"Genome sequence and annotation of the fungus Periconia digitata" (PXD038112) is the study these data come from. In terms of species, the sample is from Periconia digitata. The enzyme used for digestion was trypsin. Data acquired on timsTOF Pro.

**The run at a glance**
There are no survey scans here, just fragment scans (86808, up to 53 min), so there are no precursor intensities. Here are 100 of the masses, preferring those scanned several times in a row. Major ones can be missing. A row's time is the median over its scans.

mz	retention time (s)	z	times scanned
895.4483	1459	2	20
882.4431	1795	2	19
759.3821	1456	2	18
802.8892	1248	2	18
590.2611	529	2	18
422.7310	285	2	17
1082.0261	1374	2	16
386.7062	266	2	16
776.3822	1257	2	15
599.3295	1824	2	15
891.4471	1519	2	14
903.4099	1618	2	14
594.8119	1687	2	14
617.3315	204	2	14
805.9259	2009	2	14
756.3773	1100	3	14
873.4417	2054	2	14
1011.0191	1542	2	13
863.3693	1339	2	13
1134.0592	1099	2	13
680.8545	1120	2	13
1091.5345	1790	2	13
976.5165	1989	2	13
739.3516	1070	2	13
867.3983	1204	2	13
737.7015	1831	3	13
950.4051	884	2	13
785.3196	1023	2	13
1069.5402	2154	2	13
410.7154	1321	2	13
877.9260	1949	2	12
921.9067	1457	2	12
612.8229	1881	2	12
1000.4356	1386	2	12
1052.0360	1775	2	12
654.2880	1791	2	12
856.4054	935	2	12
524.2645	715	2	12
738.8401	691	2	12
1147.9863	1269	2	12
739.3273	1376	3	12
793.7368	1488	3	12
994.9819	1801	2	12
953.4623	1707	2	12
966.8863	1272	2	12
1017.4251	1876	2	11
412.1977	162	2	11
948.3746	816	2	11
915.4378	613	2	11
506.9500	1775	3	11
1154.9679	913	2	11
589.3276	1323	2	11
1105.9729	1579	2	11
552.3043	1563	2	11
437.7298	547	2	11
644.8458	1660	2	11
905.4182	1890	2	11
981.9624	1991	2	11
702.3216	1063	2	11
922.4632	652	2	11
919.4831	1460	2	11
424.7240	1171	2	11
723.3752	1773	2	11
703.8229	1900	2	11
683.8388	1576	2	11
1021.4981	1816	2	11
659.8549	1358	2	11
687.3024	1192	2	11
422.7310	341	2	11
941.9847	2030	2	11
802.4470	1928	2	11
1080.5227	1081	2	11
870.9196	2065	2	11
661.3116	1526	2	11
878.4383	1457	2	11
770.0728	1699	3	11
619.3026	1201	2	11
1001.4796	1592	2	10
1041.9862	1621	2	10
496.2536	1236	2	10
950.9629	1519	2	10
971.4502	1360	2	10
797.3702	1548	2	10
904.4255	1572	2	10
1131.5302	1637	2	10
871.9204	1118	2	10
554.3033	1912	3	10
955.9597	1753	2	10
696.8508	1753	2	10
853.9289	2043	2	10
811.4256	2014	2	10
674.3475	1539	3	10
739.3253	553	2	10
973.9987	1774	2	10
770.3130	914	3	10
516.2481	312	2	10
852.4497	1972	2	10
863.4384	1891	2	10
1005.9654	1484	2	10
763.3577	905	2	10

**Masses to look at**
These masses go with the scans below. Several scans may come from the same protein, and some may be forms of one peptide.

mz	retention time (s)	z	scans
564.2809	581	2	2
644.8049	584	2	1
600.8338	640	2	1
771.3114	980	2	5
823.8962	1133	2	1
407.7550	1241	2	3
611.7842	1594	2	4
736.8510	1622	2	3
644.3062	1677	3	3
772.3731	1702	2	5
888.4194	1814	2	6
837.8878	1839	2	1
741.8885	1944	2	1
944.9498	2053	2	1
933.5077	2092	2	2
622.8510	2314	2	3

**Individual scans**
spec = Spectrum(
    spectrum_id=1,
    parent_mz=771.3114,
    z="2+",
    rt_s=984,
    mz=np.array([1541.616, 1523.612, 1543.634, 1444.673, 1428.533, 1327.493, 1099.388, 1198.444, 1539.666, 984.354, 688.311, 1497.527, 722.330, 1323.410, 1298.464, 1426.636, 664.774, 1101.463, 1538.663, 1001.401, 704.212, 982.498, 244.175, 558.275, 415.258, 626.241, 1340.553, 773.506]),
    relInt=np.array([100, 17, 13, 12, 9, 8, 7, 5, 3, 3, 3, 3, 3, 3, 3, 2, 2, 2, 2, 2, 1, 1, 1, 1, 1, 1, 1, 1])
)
Ions assigned:
- b5, 558.275
- y6, 688.311
- precursor-98^2+, 722.330
- y8, 984.354
- y9-98, 1001.401
- y9, 1099.388
- y10, 1198.444
- b11, 1298.464
- y11, 1327.493
- y12, 1428.533
- precursor, 1541.616
Peptide candidates:
1) ITEVDS(ph)EDEEAPK (confidence 95%)

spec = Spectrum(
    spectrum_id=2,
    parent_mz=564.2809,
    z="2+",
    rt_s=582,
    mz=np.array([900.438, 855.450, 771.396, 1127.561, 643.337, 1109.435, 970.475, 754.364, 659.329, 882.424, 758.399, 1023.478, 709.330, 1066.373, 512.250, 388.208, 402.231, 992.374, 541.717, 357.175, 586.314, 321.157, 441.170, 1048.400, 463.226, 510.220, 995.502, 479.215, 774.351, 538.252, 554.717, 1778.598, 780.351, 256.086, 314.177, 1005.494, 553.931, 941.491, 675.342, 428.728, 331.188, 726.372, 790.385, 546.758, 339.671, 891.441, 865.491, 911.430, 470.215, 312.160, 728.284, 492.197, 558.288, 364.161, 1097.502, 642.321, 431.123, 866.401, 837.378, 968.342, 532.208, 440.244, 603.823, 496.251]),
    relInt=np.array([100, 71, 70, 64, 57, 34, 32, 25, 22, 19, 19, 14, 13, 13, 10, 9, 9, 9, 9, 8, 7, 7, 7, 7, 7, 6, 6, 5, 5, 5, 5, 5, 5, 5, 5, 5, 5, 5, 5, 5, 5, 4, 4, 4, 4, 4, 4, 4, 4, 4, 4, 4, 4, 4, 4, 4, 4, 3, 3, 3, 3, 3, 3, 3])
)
Ions assigned:
- b3, 357.175
- y6, 586.314
- y7, 643.337
- y8-17, 754.364
- y8, 771.396
- b8-17, 780.351
- b9-18, 866.401
- y9-18, 882.424
- y9, 900.438
- y10-18, 995.502
- precursor, 1127.561
Peptide candidates:
1) NLEQGPTGSPK (confidence 90%)

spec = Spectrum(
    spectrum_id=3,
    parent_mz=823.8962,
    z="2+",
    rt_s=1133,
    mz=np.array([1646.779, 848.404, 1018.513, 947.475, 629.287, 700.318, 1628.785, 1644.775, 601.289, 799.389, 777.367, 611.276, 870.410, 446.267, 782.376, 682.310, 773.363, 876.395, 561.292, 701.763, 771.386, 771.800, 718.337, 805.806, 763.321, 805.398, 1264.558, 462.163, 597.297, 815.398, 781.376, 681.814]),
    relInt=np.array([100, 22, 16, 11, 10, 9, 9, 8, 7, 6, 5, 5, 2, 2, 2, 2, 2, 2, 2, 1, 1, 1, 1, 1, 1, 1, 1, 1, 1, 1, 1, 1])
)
Ions assigned:
- y4, 446.267
- y5, 561.292
- a7, 601.289
- b7-18, 611.276
- b7, 629.287
- b8-18, 682.310
- b8, 700.318
- y7, 777.367
- b9-18, 781.376
- b9-17, 782.376
- b9, 799.389
- precursor-17^2+, 815.398
- y8, 848.404
- b10, 870.410
- y9, 947.475
- y10, 1018.513
- precursor, 1646.779
Peptide candidates:
1) GGSGEQIAVASEDATVR (confidence 90%)

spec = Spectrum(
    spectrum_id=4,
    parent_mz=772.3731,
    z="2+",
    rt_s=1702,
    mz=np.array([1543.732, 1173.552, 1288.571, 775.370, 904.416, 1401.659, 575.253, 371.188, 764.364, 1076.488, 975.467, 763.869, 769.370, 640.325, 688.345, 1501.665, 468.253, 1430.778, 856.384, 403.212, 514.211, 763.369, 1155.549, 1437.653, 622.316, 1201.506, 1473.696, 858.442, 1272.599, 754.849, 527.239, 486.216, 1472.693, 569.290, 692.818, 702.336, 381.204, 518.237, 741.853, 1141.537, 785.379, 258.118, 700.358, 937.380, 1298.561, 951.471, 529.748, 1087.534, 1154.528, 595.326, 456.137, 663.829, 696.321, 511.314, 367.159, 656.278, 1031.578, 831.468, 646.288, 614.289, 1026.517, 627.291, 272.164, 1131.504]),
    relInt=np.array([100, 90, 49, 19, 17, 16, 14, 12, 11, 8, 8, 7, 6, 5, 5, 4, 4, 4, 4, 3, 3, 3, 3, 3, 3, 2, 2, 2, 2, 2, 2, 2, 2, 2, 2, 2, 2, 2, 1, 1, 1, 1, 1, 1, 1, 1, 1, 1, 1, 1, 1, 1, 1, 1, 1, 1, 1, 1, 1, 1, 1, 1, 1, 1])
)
Ions assigned:
- b4, 371.188
- y3, 403.212
- b5, 468.253
- internal PTAES, 486.216
- y4, 518.237
- y10-18^2+, 529.748
- b6, 569.290
- y5, 575.253
- b7-18, 622.316
- b7, 640.325
- y6, 688.345
- y13-17^2+, 692.818
- precursor-18^2+, 763.369
- precursor-17^2+, 763.869
- precursor-17^2+ isotope, 764.364
- b8, 769.370
- y7, 775.370
- y8, 904.416
- b10-18, 951.471
- y9, 975.467
- b11, 1026.517
- y10, 1076.488
- b12, 1141.537
- y11-18, 1155.549
- y11, 1173.552
- b13, 1272.599
- y12, 1288.571
- y13, 1401.659
- y14, 1472.693
- y14 isotope, 1473.696
- precursor, 1543.732
Peptide candidates:
1) AAIDPTAESLGDMPR (confidence 99%)

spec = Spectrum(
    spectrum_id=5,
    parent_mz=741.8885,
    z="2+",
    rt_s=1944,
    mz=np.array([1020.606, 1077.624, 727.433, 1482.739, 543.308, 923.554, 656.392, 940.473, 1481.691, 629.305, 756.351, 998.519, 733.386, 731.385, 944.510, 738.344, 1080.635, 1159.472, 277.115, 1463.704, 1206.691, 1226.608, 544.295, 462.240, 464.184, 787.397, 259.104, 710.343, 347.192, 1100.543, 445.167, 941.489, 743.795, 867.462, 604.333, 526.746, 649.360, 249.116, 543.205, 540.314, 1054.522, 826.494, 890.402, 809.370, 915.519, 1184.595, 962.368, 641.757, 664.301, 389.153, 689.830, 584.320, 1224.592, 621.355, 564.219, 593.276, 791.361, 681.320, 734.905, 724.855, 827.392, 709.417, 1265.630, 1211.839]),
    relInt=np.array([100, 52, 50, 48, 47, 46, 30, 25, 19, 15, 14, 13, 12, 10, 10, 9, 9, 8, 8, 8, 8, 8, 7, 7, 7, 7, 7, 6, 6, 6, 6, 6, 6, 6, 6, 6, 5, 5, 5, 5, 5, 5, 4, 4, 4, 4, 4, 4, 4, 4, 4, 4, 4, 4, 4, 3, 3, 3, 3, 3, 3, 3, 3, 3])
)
Ions assigned:
- b2-18, 259.104
- b2, 277.115
- y3, 347.192
- b4-18, 445.167
- y5, 543.308
- y6, 656.392
- y7-18, 709.417
- y7, 727.433
- precursor-17^2+, 733.386
- b7-18, 738.344
- b7, 756.351
- b8-18, 809.370
- y8, 826.494
- b8, 827.392
- y9, 923.554
- b9, 940.473
- y10, 1020.606
- y11, 1077.624
- y12, 1206.691
- b12, 1265.630
Peptide candidates:
1) EFEGPPVALPVEAK (confidence 99%)

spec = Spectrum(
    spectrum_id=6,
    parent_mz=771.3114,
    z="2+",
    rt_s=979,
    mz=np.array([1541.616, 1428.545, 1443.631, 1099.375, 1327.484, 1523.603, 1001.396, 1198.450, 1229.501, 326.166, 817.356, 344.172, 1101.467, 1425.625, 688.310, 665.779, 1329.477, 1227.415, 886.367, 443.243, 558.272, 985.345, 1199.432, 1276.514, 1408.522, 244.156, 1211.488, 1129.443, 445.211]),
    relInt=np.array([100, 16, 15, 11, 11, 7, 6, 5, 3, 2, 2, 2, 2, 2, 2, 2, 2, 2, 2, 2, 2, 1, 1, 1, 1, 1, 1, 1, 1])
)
Same precursor as scan 1 and at about the same time. Recurring here: that scan's b5, y6, y9, y10, y11 and y12.
Ions assigned:
- b3-18, 326.166
- b4, 443.243
- b5, 558.272
- y12-98^2+, 665.779
- y6, 688.310
- y7, 817.356
- y8-98, 886.367
- y9-98, 1001.396
- y9, 1099.375
- b10-98, 1129.443
- y10, 1198.450
- a10, 1199.432
- b10, 1227.415
- y11-98, 1229.501
- y11, 1327.484
- y12, 1428.545
- precursor, 1541.616
Peptide candidates:
1) ITEVDS(ph)EDEEAPK (confidence 99%)

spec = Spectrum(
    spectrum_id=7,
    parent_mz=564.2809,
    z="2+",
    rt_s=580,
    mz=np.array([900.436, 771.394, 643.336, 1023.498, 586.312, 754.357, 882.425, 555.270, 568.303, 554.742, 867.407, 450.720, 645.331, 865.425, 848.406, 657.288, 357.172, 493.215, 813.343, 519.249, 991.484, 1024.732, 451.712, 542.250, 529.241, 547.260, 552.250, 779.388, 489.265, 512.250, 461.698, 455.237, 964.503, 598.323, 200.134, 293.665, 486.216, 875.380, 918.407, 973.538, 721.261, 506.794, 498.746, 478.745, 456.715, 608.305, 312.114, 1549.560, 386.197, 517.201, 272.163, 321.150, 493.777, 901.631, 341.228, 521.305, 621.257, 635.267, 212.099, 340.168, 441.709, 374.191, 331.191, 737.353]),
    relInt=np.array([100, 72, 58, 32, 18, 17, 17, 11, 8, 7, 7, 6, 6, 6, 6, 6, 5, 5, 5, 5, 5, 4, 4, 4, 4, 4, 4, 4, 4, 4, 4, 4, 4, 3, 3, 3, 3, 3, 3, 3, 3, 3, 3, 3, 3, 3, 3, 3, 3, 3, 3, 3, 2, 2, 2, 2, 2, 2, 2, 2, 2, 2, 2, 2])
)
The same precursor as scan 2 and at about the same time. The peaks in common include scan 2's b3, y6, y7, y8 and y9.
Ions assigned:
- a2, 200.134
- y6^2+, 293.665
- y3, 331.191
- b3, 357.172
- y8^2+, 386.197
- y9-18^2+, 441.709
- y9^2+, 450.720
- y5, 489.265
- y10-17^2+, 498.746
- b5, 542.250
- precursor-18^2+, 555.270
- y6-18, 568.303
- y6, 586.312
- y7, 643.336
- y8-17, 754.357
- y8, 771.394
- y9-18, 882.425
- y9, 900.436
Peptide candidates:
1) NLEQGPTGSPK (confidence 99%)

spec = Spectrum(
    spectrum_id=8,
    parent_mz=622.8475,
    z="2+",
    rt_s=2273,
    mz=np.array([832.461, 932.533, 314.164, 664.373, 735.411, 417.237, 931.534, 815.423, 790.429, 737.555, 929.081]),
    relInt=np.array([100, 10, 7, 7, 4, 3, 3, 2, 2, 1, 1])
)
Ions assigned:
- y6, 664.373
- y7, 735.411
- y8, 832.461
- y9, 931.534
Peptide candidates:
1) (ac)-SALVPAGVYGLR (confidence 90%)

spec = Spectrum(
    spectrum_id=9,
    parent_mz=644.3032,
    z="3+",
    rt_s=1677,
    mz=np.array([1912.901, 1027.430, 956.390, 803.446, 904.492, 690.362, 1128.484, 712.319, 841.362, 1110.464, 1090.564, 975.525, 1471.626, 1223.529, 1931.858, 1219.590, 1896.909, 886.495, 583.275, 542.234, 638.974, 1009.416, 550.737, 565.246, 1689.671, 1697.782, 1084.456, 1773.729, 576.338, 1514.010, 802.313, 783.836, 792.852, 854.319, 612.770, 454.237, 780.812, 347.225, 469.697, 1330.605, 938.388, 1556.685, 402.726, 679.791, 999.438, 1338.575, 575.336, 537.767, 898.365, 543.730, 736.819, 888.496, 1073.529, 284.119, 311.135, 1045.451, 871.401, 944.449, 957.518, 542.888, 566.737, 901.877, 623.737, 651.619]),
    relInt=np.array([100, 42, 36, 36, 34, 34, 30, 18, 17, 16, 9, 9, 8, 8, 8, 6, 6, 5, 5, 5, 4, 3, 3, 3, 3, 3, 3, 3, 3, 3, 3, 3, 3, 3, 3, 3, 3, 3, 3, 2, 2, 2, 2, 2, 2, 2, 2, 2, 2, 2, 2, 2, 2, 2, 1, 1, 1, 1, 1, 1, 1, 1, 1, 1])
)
Ions assigned:
- y3, 347.225
- b4, 454.237
- b8-18^2+, 469.697
- y5, 575.336
- b5, 583.275
- b11-17^2+, 612.770
- y6, 690.362
- b6, 712.319
- b14-18^2+, 783.836
- b14^2+, 792.852
- y7, 803.446
- b7, 841.362
- y8-18, 886.495
- y8, 904.492
- b8-18, 938.388
- b8, 956.390
- y9-18, 957.518
- y9, 975.525
- b9-18, 1009.416
- b9, 1027.430
- y10-17, 1073.529
- y10, 1090.564
- b10-18, 1110.464
- b10, 1128.484
- y11, 1219.590
- b11-18, 1223.529
- y12-18, 1330.605
- b12-18, 1338.575
- b13, 1471.626
- b15, 1697.782
Peptide candidates:
1) RPAEEEEDATLDDLISK (confidence 99%)

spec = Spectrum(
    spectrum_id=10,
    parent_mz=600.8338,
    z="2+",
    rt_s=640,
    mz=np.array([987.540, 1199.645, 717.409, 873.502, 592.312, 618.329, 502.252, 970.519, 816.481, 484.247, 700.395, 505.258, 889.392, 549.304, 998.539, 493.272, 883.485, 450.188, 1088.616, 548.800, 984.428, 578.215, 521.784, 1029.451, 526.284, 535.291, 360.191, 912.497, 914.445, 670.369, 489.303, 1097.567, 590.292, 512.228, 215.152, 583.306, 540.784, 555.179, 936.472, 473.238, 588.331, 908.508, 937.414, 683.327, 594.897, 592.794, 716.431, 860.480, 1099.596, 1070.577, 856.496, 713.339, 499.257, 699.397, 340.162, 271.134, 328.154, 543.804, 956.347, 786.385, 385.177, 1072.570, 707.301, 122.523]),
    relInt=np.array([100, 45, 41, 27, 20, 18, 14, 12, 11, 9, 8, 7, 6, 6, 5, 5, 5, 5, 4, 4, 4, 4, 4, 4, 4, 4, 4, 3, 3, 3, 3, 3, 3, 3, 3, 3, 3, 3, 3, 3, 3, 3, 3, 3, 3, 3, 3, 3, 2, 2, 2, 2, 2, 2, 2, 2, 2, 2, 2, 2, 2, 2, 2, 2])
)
Ions assigned:
- b3, 328.154
- b4, 385.177
- b5, 484.247
- y4, 505.258
- y10-17^2+, 535.291
- y10^2+, 543.804
- b6, 583.306
- precursor-17^2+, 592.312
- y5, 618.329
- y6-18, 699.397
- y6-17, 700.395
- y6, 717.409
- y7, 816.481
- y8, 873.502
- y9-17, 970.519
- y9, 987.540
Peptide candidates:
1) NVNGVVIDDKK (confidence 99%)

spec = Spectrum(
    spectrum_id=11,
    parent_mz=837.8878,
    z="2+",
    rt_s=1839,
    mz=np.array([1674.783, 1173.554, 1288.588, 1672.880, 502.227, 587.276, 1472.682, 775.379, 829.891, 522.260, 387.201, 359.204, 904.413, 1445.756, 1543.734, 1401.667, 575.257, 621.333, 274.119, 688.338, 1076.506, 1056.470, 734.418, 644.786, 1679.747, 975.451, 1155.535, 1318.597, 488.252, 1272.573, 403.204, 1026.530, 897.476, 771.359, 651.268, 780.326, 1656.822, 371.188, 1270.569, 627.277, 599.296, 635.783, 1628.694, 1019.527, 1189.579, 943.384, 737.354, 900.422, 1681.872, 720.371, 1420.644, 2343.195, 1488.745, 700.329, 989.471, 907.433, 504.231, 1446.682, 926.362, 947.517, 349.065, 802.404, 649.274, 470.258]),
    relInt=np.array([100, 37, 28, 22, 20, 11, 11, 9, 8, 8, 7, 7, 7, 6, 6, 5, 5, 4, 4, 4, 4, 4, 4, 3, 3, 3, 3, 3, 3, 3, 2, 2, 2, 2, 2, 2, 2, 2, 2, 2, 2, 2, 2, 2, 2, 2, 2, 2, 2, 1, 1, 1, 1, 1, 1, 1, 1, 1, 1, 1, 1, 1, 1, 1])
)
Compared with scan 4, the neutral mass is about 131.03 Da heavier. Shared peaks include scan 4's y7, y8, y9, y10, y11, y12, y13 and y14. Moved by the same mass: that scan's b4 to 502.227 (b5 here), b5 to 599.296 (b6 here), b6 to 700.329 (b7 here), b7 to 771.359 (b8 here), b12 to 1272.573 (b13 here).
Ions assigned:
- b3, 274.119
- internal AAID, 371.188
- b4, 387.201
- y3, 403.204
- b5, 502.227
- y5, 575.257
- y11^2+, 587.276
- b6, 599.296
- y12-18^2+, 635.783
- y12^2+, 644.786
- y6, 688.338
- b7, 700.329
- b8, 771.359
- y7, 775.379
- b9, 900.422
- y8, 904.413
- y9, 975.451
- y10, 1076.506
- y11-18, 1155.535
- y11, 1173.554
- y12-18, 1270.569
- b13, 1272.573
- y12, 1288.588
- y13, 1401.667
- y14, 1472.682
- y15, 1543.734
- precursor, 1674.783
Peptide candidates:
1) MAAIDPTAESLGDMPR (confidence 99%)

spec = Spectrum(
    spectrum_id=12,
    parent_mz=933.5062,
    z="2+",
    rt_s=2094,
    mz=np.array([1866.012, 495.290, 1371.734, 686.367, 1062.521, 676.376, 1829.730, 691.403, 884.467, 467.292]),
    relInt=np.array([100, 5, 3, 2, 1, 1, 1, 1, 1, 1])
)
Ions assigned:
- a6, 467.292
- b6, 495.290
- y6, 676.376
- y13^2+, 686.367
- b8, 691.403
- y10, 1062.521
- y13, 1371.734
- precursor, 1866.012
Peptide candidates:
1) VPAGGIPVLGSQNPGLSFR (confidence 60%)

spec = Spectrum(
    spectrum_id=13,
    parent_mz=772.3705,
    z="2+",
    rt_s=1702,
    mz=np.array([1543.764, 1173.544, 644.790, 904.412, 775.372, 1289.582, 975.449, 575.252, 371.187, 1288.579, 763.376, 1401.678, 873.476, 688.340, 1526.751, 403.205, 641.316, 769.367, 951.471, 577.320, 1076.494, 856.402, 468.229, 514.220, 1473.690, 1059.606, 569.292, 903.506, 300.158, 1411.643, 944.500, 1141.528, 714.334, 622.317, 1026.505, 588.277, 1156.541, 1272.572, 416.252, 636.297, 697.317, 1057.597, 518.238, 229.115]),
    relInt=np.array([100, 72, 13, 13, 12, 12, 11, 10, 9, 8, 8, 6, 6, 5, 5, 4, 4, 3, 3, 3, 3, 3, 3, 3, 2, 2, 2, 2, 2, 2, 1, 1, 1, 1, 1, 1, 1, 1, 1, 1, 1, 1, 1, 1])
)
The same precursor as scan 4 and at about the same time. Shared peaks include that scan's y6, y7, y8, y9, y10, y11, y12 and y13.
Ions assigned:
- internal ID, 229.115
- b4, 371.187
- y3, 403.205
- y4, 518.238
- b6, 569.292
- y5, 575.252
- b7-18, 622.317
- y12^2+, 644.790
- y6, 688.340
- precursor-18^2+, 763.376
- b8, 769.367
- y7, 775.372
- b9, 856.402
- y8, 904.412
- b10-18, 951.471
- y9, 975.449
- b11, 1026.505
- y10, 1076.494
- b12, 1141.528
- y11-17, 1156.541
- y11, 1173.544
- b13, 1272.572
- y12, 1288.579
- y12 isotope, 1289.582
- y13, 1401.678
Peptide candidates:
1) AAIDPTAESLGDMPR (confidence 99%)

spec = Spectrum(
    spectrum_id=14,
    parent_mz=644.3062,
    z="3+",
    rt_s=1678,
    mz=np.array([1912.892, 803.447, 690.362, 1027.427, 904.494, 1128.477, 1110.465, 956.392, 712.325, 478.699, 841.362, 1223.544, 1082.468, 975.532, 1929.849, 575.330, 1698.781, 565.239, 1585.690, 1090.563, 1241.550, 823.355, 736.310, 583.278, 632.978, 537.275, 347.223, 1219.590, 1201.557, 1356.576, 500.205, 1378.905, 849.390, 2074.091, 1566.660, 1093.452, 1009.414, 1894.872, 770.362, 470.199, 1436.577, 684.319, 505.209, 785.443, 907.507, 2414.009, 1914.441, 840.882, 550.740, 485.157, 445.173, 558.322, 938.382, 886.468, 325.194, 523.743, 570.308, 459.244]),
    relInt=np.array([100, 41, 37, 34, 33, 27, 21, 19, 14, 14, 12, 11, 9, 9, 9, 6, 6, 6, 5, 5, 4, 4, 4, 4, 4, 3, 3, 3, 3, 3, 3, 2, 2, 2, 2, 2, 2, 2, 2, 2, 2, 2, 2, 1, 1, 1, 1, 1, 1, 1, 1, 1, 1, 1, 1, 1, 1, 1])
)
Same precursor as scan 9 and at about the same time. Shared peaks include scan 9's y3, y5, y6, y7, y8, y9, y10 and y11.
Ions assigned:
- b3, 325.194
- y3, 347.223
- b8^2+, 478.699
- b9-18^2+, 505.209
- y10-17^2+, 537.275
- y5, 575.330
- b5, 583.278
- y6, 690.362
- b6, 712.325
- b13^2+, 736.310
- y7-18, 785.443
- y7, 803.447
- b7-18, 823.355
- b15-17^2+, 840.882
- b7, 841.362
- b15^2+, 849.390
- y8-18, 886.468
- y8, 904.494
- b8-18, 938.382
- b8, 956.392
- y9, 975.532
- b9-18, 1009.414
- b9, 1027.427
- y10, 1090.563
- b10-18, 1110.465
- b10, 1128.477
- y11, 1219.590
- b11-18, 1223.544
- b11, 1241.550
- b12, 1356.576
- b14-18, 1566.660
Peptide candidates:
1) RPAEEEEDATLDDLISK (confidence 99%)

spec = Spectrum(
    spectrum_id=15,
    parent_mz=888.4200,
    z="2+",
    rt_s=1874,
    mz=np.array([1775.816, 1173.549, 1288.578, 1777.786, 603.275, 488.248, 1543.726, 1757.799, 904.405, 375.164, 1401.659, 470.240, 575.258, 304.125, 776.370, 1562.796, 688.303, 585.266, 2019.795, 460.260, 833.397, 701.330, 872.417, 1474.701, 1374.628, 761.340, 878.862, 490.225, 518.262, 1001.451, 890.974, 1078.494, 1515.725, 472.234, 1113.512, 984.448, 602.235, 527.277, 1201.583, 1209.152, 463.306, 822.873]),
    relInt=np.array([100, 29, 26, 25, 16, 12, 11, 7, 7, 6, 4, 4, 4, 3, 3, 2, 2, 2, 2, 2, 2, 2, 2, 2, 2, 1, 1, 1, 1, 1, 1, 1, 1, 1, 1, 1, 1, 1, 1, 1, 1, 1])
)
Compared with scan 11, this peptide measures about 101.06 Da heavier. Shared peaks include that scan's y5, y8, y11, y12, y13 and y15. Shifted by that mass: that scan's b8 to 872.417 (b9 here).
Ions assigned:
- b3, 304.125
- b4, 375.164
- b5-18, 470.240
- b5, 488.248
- y5, 575.258
- b6-18, 585.266
- b6, 603.275
- y13^2+, 701.330
- b9, 872.417
- y8, 904.405
- b10, 1001.451
- y11, 1173.549
- b12, 1201.583
- y12, 1288.578
- y13, 1401.659
- y15, 1543.726
- precursor, 1775.816
Peptide candidates:
1) TMAAIDPTAESLGDMPR (confidence 90%)

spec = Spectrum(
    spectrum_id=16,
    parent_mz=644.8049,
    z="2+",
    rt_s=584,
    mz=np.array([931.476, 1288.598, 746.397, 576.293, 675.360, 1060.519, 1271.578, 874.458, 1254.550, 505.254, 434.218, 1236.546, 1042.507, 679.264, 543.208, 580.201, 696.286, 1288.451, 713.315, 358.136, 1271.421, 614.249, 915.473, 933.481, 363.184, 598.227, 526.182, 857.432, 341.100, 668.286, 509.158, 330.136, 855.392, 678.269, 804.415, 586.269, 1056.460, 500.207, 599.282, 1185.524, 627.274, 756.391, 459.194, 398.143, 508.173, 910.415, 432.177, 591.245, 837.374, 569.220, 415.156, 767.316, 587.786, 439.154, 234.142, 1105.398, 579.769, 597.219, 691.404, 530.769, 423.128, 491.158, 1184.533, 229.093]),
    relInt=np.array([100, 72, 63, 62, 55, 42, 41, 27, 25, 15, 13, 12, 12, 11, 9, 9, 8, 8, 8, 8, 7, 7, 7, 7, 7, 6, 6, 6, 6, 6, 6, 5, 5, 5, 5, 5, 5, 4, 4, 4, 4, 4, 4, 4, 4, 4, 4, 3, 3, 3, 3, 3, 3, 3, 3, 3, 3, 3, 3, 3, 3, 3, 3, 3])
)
Ions assigned:
- b2, 229.093
- y2, 234.142
- a3, 330.136
- b3-17, 341.100
- b3, 358.136
- y3, 363.184
- b4, 415.156
- y4, 434.218
- y5, 505.254
- b5-17, 526.182
- y11^2+, 530.769
- b5, 543.208
- y6, 576.293
- y12^2+, 587.786
- b6-17, 597.219
- b6, 614.249
- y7, 675.360
- b7-17, 696.286
- b7, 713.315
- y8, 746.397
- b8-17, 767.316
- b9-18, 837.374
- b9, 855.392
- y9-17, 857.432
- y9, 874.458
- y10, 931.476
- y11-18, 1042.507
- y11, 1060.519
- precursor, 1288.598
Peptide candidates:
1) NNEGQAVAAAESK (confidence 99%)

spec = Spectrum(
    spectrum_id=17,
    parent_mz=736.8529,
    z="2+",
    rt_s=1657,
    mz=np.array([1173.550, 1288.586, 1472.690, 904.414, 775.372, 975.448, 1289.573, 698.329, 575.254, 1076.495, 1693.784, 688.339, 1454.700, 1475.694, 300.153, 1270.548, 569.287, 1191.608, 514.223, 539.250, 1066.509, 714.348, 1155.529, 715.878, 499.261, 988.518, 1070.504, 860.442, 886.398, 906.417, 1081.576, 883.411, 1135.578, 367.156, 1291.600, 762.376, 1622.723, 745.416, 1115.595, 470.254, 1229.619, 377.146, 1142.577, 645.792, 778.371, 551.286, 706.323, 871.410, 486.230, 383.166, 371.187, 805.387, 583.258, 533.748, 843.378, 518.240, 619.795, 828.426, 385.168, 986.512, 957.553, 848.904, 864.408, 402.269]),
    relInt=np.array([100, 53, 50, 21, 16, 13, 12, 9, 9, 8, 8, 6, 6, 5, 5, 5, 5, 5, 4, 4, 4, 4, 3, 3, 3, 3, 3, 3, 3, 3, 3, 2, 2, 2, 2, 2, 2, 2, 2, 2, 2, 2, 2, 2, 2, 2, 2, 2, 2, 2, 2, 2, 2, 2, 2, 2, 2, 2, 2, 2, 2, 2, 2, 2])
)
Compared with scan 13, the neutral mass is about 71.04 Da lighter. The peaks in common include scan 13's y5, y6, y7, y8, y9, y10, y11 and y12. Shifted by that mass: that scan's b4 to 300.153 (b3 here), b8 to 698.329 (b7 here), b12 to 1070.504 (b11 here).
Ions assigned:
- b3, 300.153
- internal DPTA, 385.168
- y4, 518.240
- b6-18, 551.286
- b6, 569.287
- y5, 575.254
- y6, 688.339
- b7, 698.329
- y7, 775.372
- y8-18, 886.398
- y8, 904.414
- y9, 975.448
- b11, 1070.504
- y10, 1076.495
- y11-18, 1155.529
- y11, 1173.550
- y12-18, 1270.548
- y12, 1288.586
- precursor, 1472.690
Peptide candidates:
1) AIDPTAESLGDMPR (confidence 99%)

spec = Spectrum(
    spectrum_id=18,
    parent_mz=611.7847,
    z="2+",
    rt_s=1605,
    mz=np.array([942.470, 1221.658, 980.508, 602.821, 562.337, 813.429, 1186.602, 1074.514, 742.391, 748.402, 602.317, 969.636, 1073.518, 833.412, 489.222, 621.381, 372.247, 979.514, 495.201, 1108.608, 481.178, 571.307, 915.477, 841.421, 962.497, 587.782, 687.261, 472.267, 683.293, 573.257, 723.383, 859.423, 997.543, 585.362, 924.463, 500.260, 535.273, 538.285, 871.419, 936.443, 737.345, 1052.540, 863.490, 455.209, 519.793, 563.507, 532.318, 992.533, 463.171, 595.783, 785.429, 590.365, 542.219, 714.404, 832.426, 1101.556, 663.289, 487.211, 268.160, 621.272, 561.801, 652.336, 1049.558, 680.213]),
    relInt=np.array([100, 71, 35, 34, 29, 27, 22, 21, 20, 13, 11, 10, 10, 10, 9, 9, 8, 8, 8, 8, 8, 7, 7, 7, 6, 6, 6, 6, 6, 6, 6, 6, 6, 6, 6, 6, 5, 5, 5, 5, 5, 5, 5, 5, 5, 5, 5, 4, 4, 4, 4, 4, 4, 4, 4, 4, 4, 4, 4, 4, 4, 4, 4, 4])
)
Ions assigned:
- y4-18, 463.171
- y4, 481.178
- b6, 742.391
- a7, 785.429
- b7, 813.429
- b8-18, 924.463
- b8, 942.470
- b9, 1073.518
Peptide candidates:
1) LKEELEAEMM (confidence 70%)

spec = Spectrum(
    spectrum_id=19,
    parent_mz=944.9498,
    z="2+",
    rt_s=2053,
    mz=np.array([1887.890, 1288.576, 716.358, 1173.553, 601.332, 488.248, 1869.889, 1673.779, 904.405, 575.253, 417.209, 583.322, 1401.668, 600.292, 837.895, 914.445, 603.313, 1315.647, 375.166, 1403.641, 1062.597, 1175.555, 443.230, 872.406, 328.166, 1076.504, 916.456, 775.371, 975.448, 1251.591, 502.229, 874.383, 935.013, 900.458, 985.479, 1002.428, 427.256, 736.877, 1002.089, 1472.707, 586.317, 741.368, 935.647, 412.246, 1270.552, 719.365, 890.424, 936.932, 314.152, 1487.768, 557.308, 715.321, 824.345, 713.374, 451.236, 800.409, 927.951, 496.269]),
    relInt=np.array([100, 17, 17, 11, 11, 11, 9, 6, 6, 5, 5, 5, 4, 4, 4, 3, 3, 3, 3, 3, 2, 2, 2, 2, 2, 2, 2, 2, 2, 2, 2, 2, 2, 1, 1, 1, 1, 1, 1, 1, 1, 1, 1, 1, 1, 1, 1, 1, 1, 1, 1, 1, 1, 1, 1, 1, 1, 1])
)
Relative to scan 15, the neutral mass is about 113.06 Da heavier. The peaks in common include scan 15's y5, y8, y11, y12 and y13. Moved by the same mass: scan 15's b9 to 985.479 (b10 here).
Ions assigned:
- b3-18, 328.166
- internal TMAA, 375.166
- b4, 417.209
- b5, 488.248
- y5, 575.253
- b6-18, 583.322
- b6, 601.332
- b7, 716.358
- y7, 775.371
- y16^2+, 837.895
- y8, 904.405
- b9, 914.445
- y9, 975.448
- b10, 985.479
- y10, 1076.504
- y11, 1173.553
- y12-18, 1270.552
- y12, 1288.576
- y13, 1401.668
- y14, 1472.707
Peptide candidates:
1) ITMAAIDPTAESLGDMPR (confidence 99%)

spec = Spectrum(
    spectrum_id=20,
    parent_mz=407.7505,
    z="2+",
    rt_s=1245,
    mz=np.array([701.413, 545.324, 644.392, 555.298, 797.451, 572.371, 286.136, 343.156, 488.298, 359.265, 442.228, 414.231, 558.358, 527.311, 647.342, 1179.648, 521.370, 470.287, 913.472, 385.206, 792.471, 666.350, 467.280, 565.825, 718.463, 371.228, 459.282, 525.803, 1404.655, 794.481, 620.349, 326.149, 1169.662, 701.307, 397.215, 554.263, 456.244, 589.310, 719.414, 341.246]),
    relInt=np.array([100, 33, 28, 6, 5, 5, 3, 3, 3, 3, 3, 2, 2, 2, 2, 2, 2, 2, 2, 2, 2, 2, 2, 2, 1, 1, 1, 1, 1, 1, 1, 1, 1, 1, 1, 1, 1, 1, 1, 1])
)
Ions assigned:
- internal VGE, 286.136
- internal GVGE, 343.156
- y3, 359.265
- internal VGEV, 385.206
- b5, 456.244
- y5-18, 527.311
- y5, 545.324
- y6, 644.392
- y7, 701.413
Peptide candidates:
1) LGVGEVIK (confidence 99%)

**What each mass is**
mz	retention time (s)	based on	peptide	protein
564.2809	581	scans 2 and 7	NLEQGPTGSPK	peptidylprolyl isomerase (A0A9W4UJS7)
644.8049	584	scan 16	NNEGQAVAAAESK	peptidylprolyl isomerase (A0A9W4UJS7)
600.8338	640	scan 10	NVNGVVIDDKK	peptidylprolyl isomerase (A0A9W4UJS7)
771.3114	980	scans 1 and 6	ITEVDS(ph)EDEEAPK	peptidylprolyl isomerase (A0A9W4UJS7)
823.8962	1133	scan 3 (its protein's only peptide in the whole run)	GGSGEQIAVASEDATVR	Elongator complex protein 2 (A0A9W4UE38) (rests on one peptide)
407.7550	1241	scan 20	LGVGEVIK	peptidylprolyl isomerase (A0A9W4UJS7)
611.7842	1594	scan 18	LKEELEAEMM (uncertain)	peptidylprolyl isomerase (A0A9W4UJS7), if the peptide is right
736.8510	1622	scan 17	AIDPTAESLGDMPR	peptidylprolyl isomerase (A0A9W4UJS7)
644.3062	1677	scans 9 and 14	RPAEEEEDATLDDLISK	peptidylprolyl isomerase (A0A9W4UJS7)
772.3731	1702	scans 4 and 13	AAIDPTAESLGDMPR	peptidylprolyl isomerase (A0A9W4UJS7)
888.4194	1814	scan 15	TMAAIDPTAESLGDMPR	peptidylprolyl isomerase (A0A9W4UJS7)
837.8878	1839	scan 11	MAAIDPTAESLGDMPR	peptidylprolyl isomerase (A0A9W4UJS7)
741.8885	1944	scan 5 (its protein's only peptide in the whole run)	EFEGPPVALPVEAK	Major facilitator superfamily (MFS) profile domain-containing protein (A0A9W4ULJ7) (rests on one peptide)
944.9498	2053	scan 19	ITMAAIDPTAESLGDMPR	peptidylprolyl isomerase (A0A9W4UJS7)
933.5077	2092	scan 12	VPAGGIPVLGSQNPGLSFR (uncertain)	peptidylprolyl isomerase (A0A9W4UJS7), if the peptide is right
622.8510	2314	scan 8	(ac)-SALVPAGVYGLR	peptidylprolyl isomerase (A0A9W4UJS7)

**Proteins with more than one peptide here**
- Scans 1, 2, 4, 6, 7, 8, 9, 10, 11, 13, 14, 15, 16, 17, 19 and 20: 12 peptides of peptidylprolyl isomerase (PDIGIT_LOCUS8617, A0A9W4UJS7). These scans cover residues 2-13, 33-50, 272-284, 295-311, 334-346, 368-378, 392-402 and 442-449 of its 498 residues. Scans 12 and 18 may belong here too.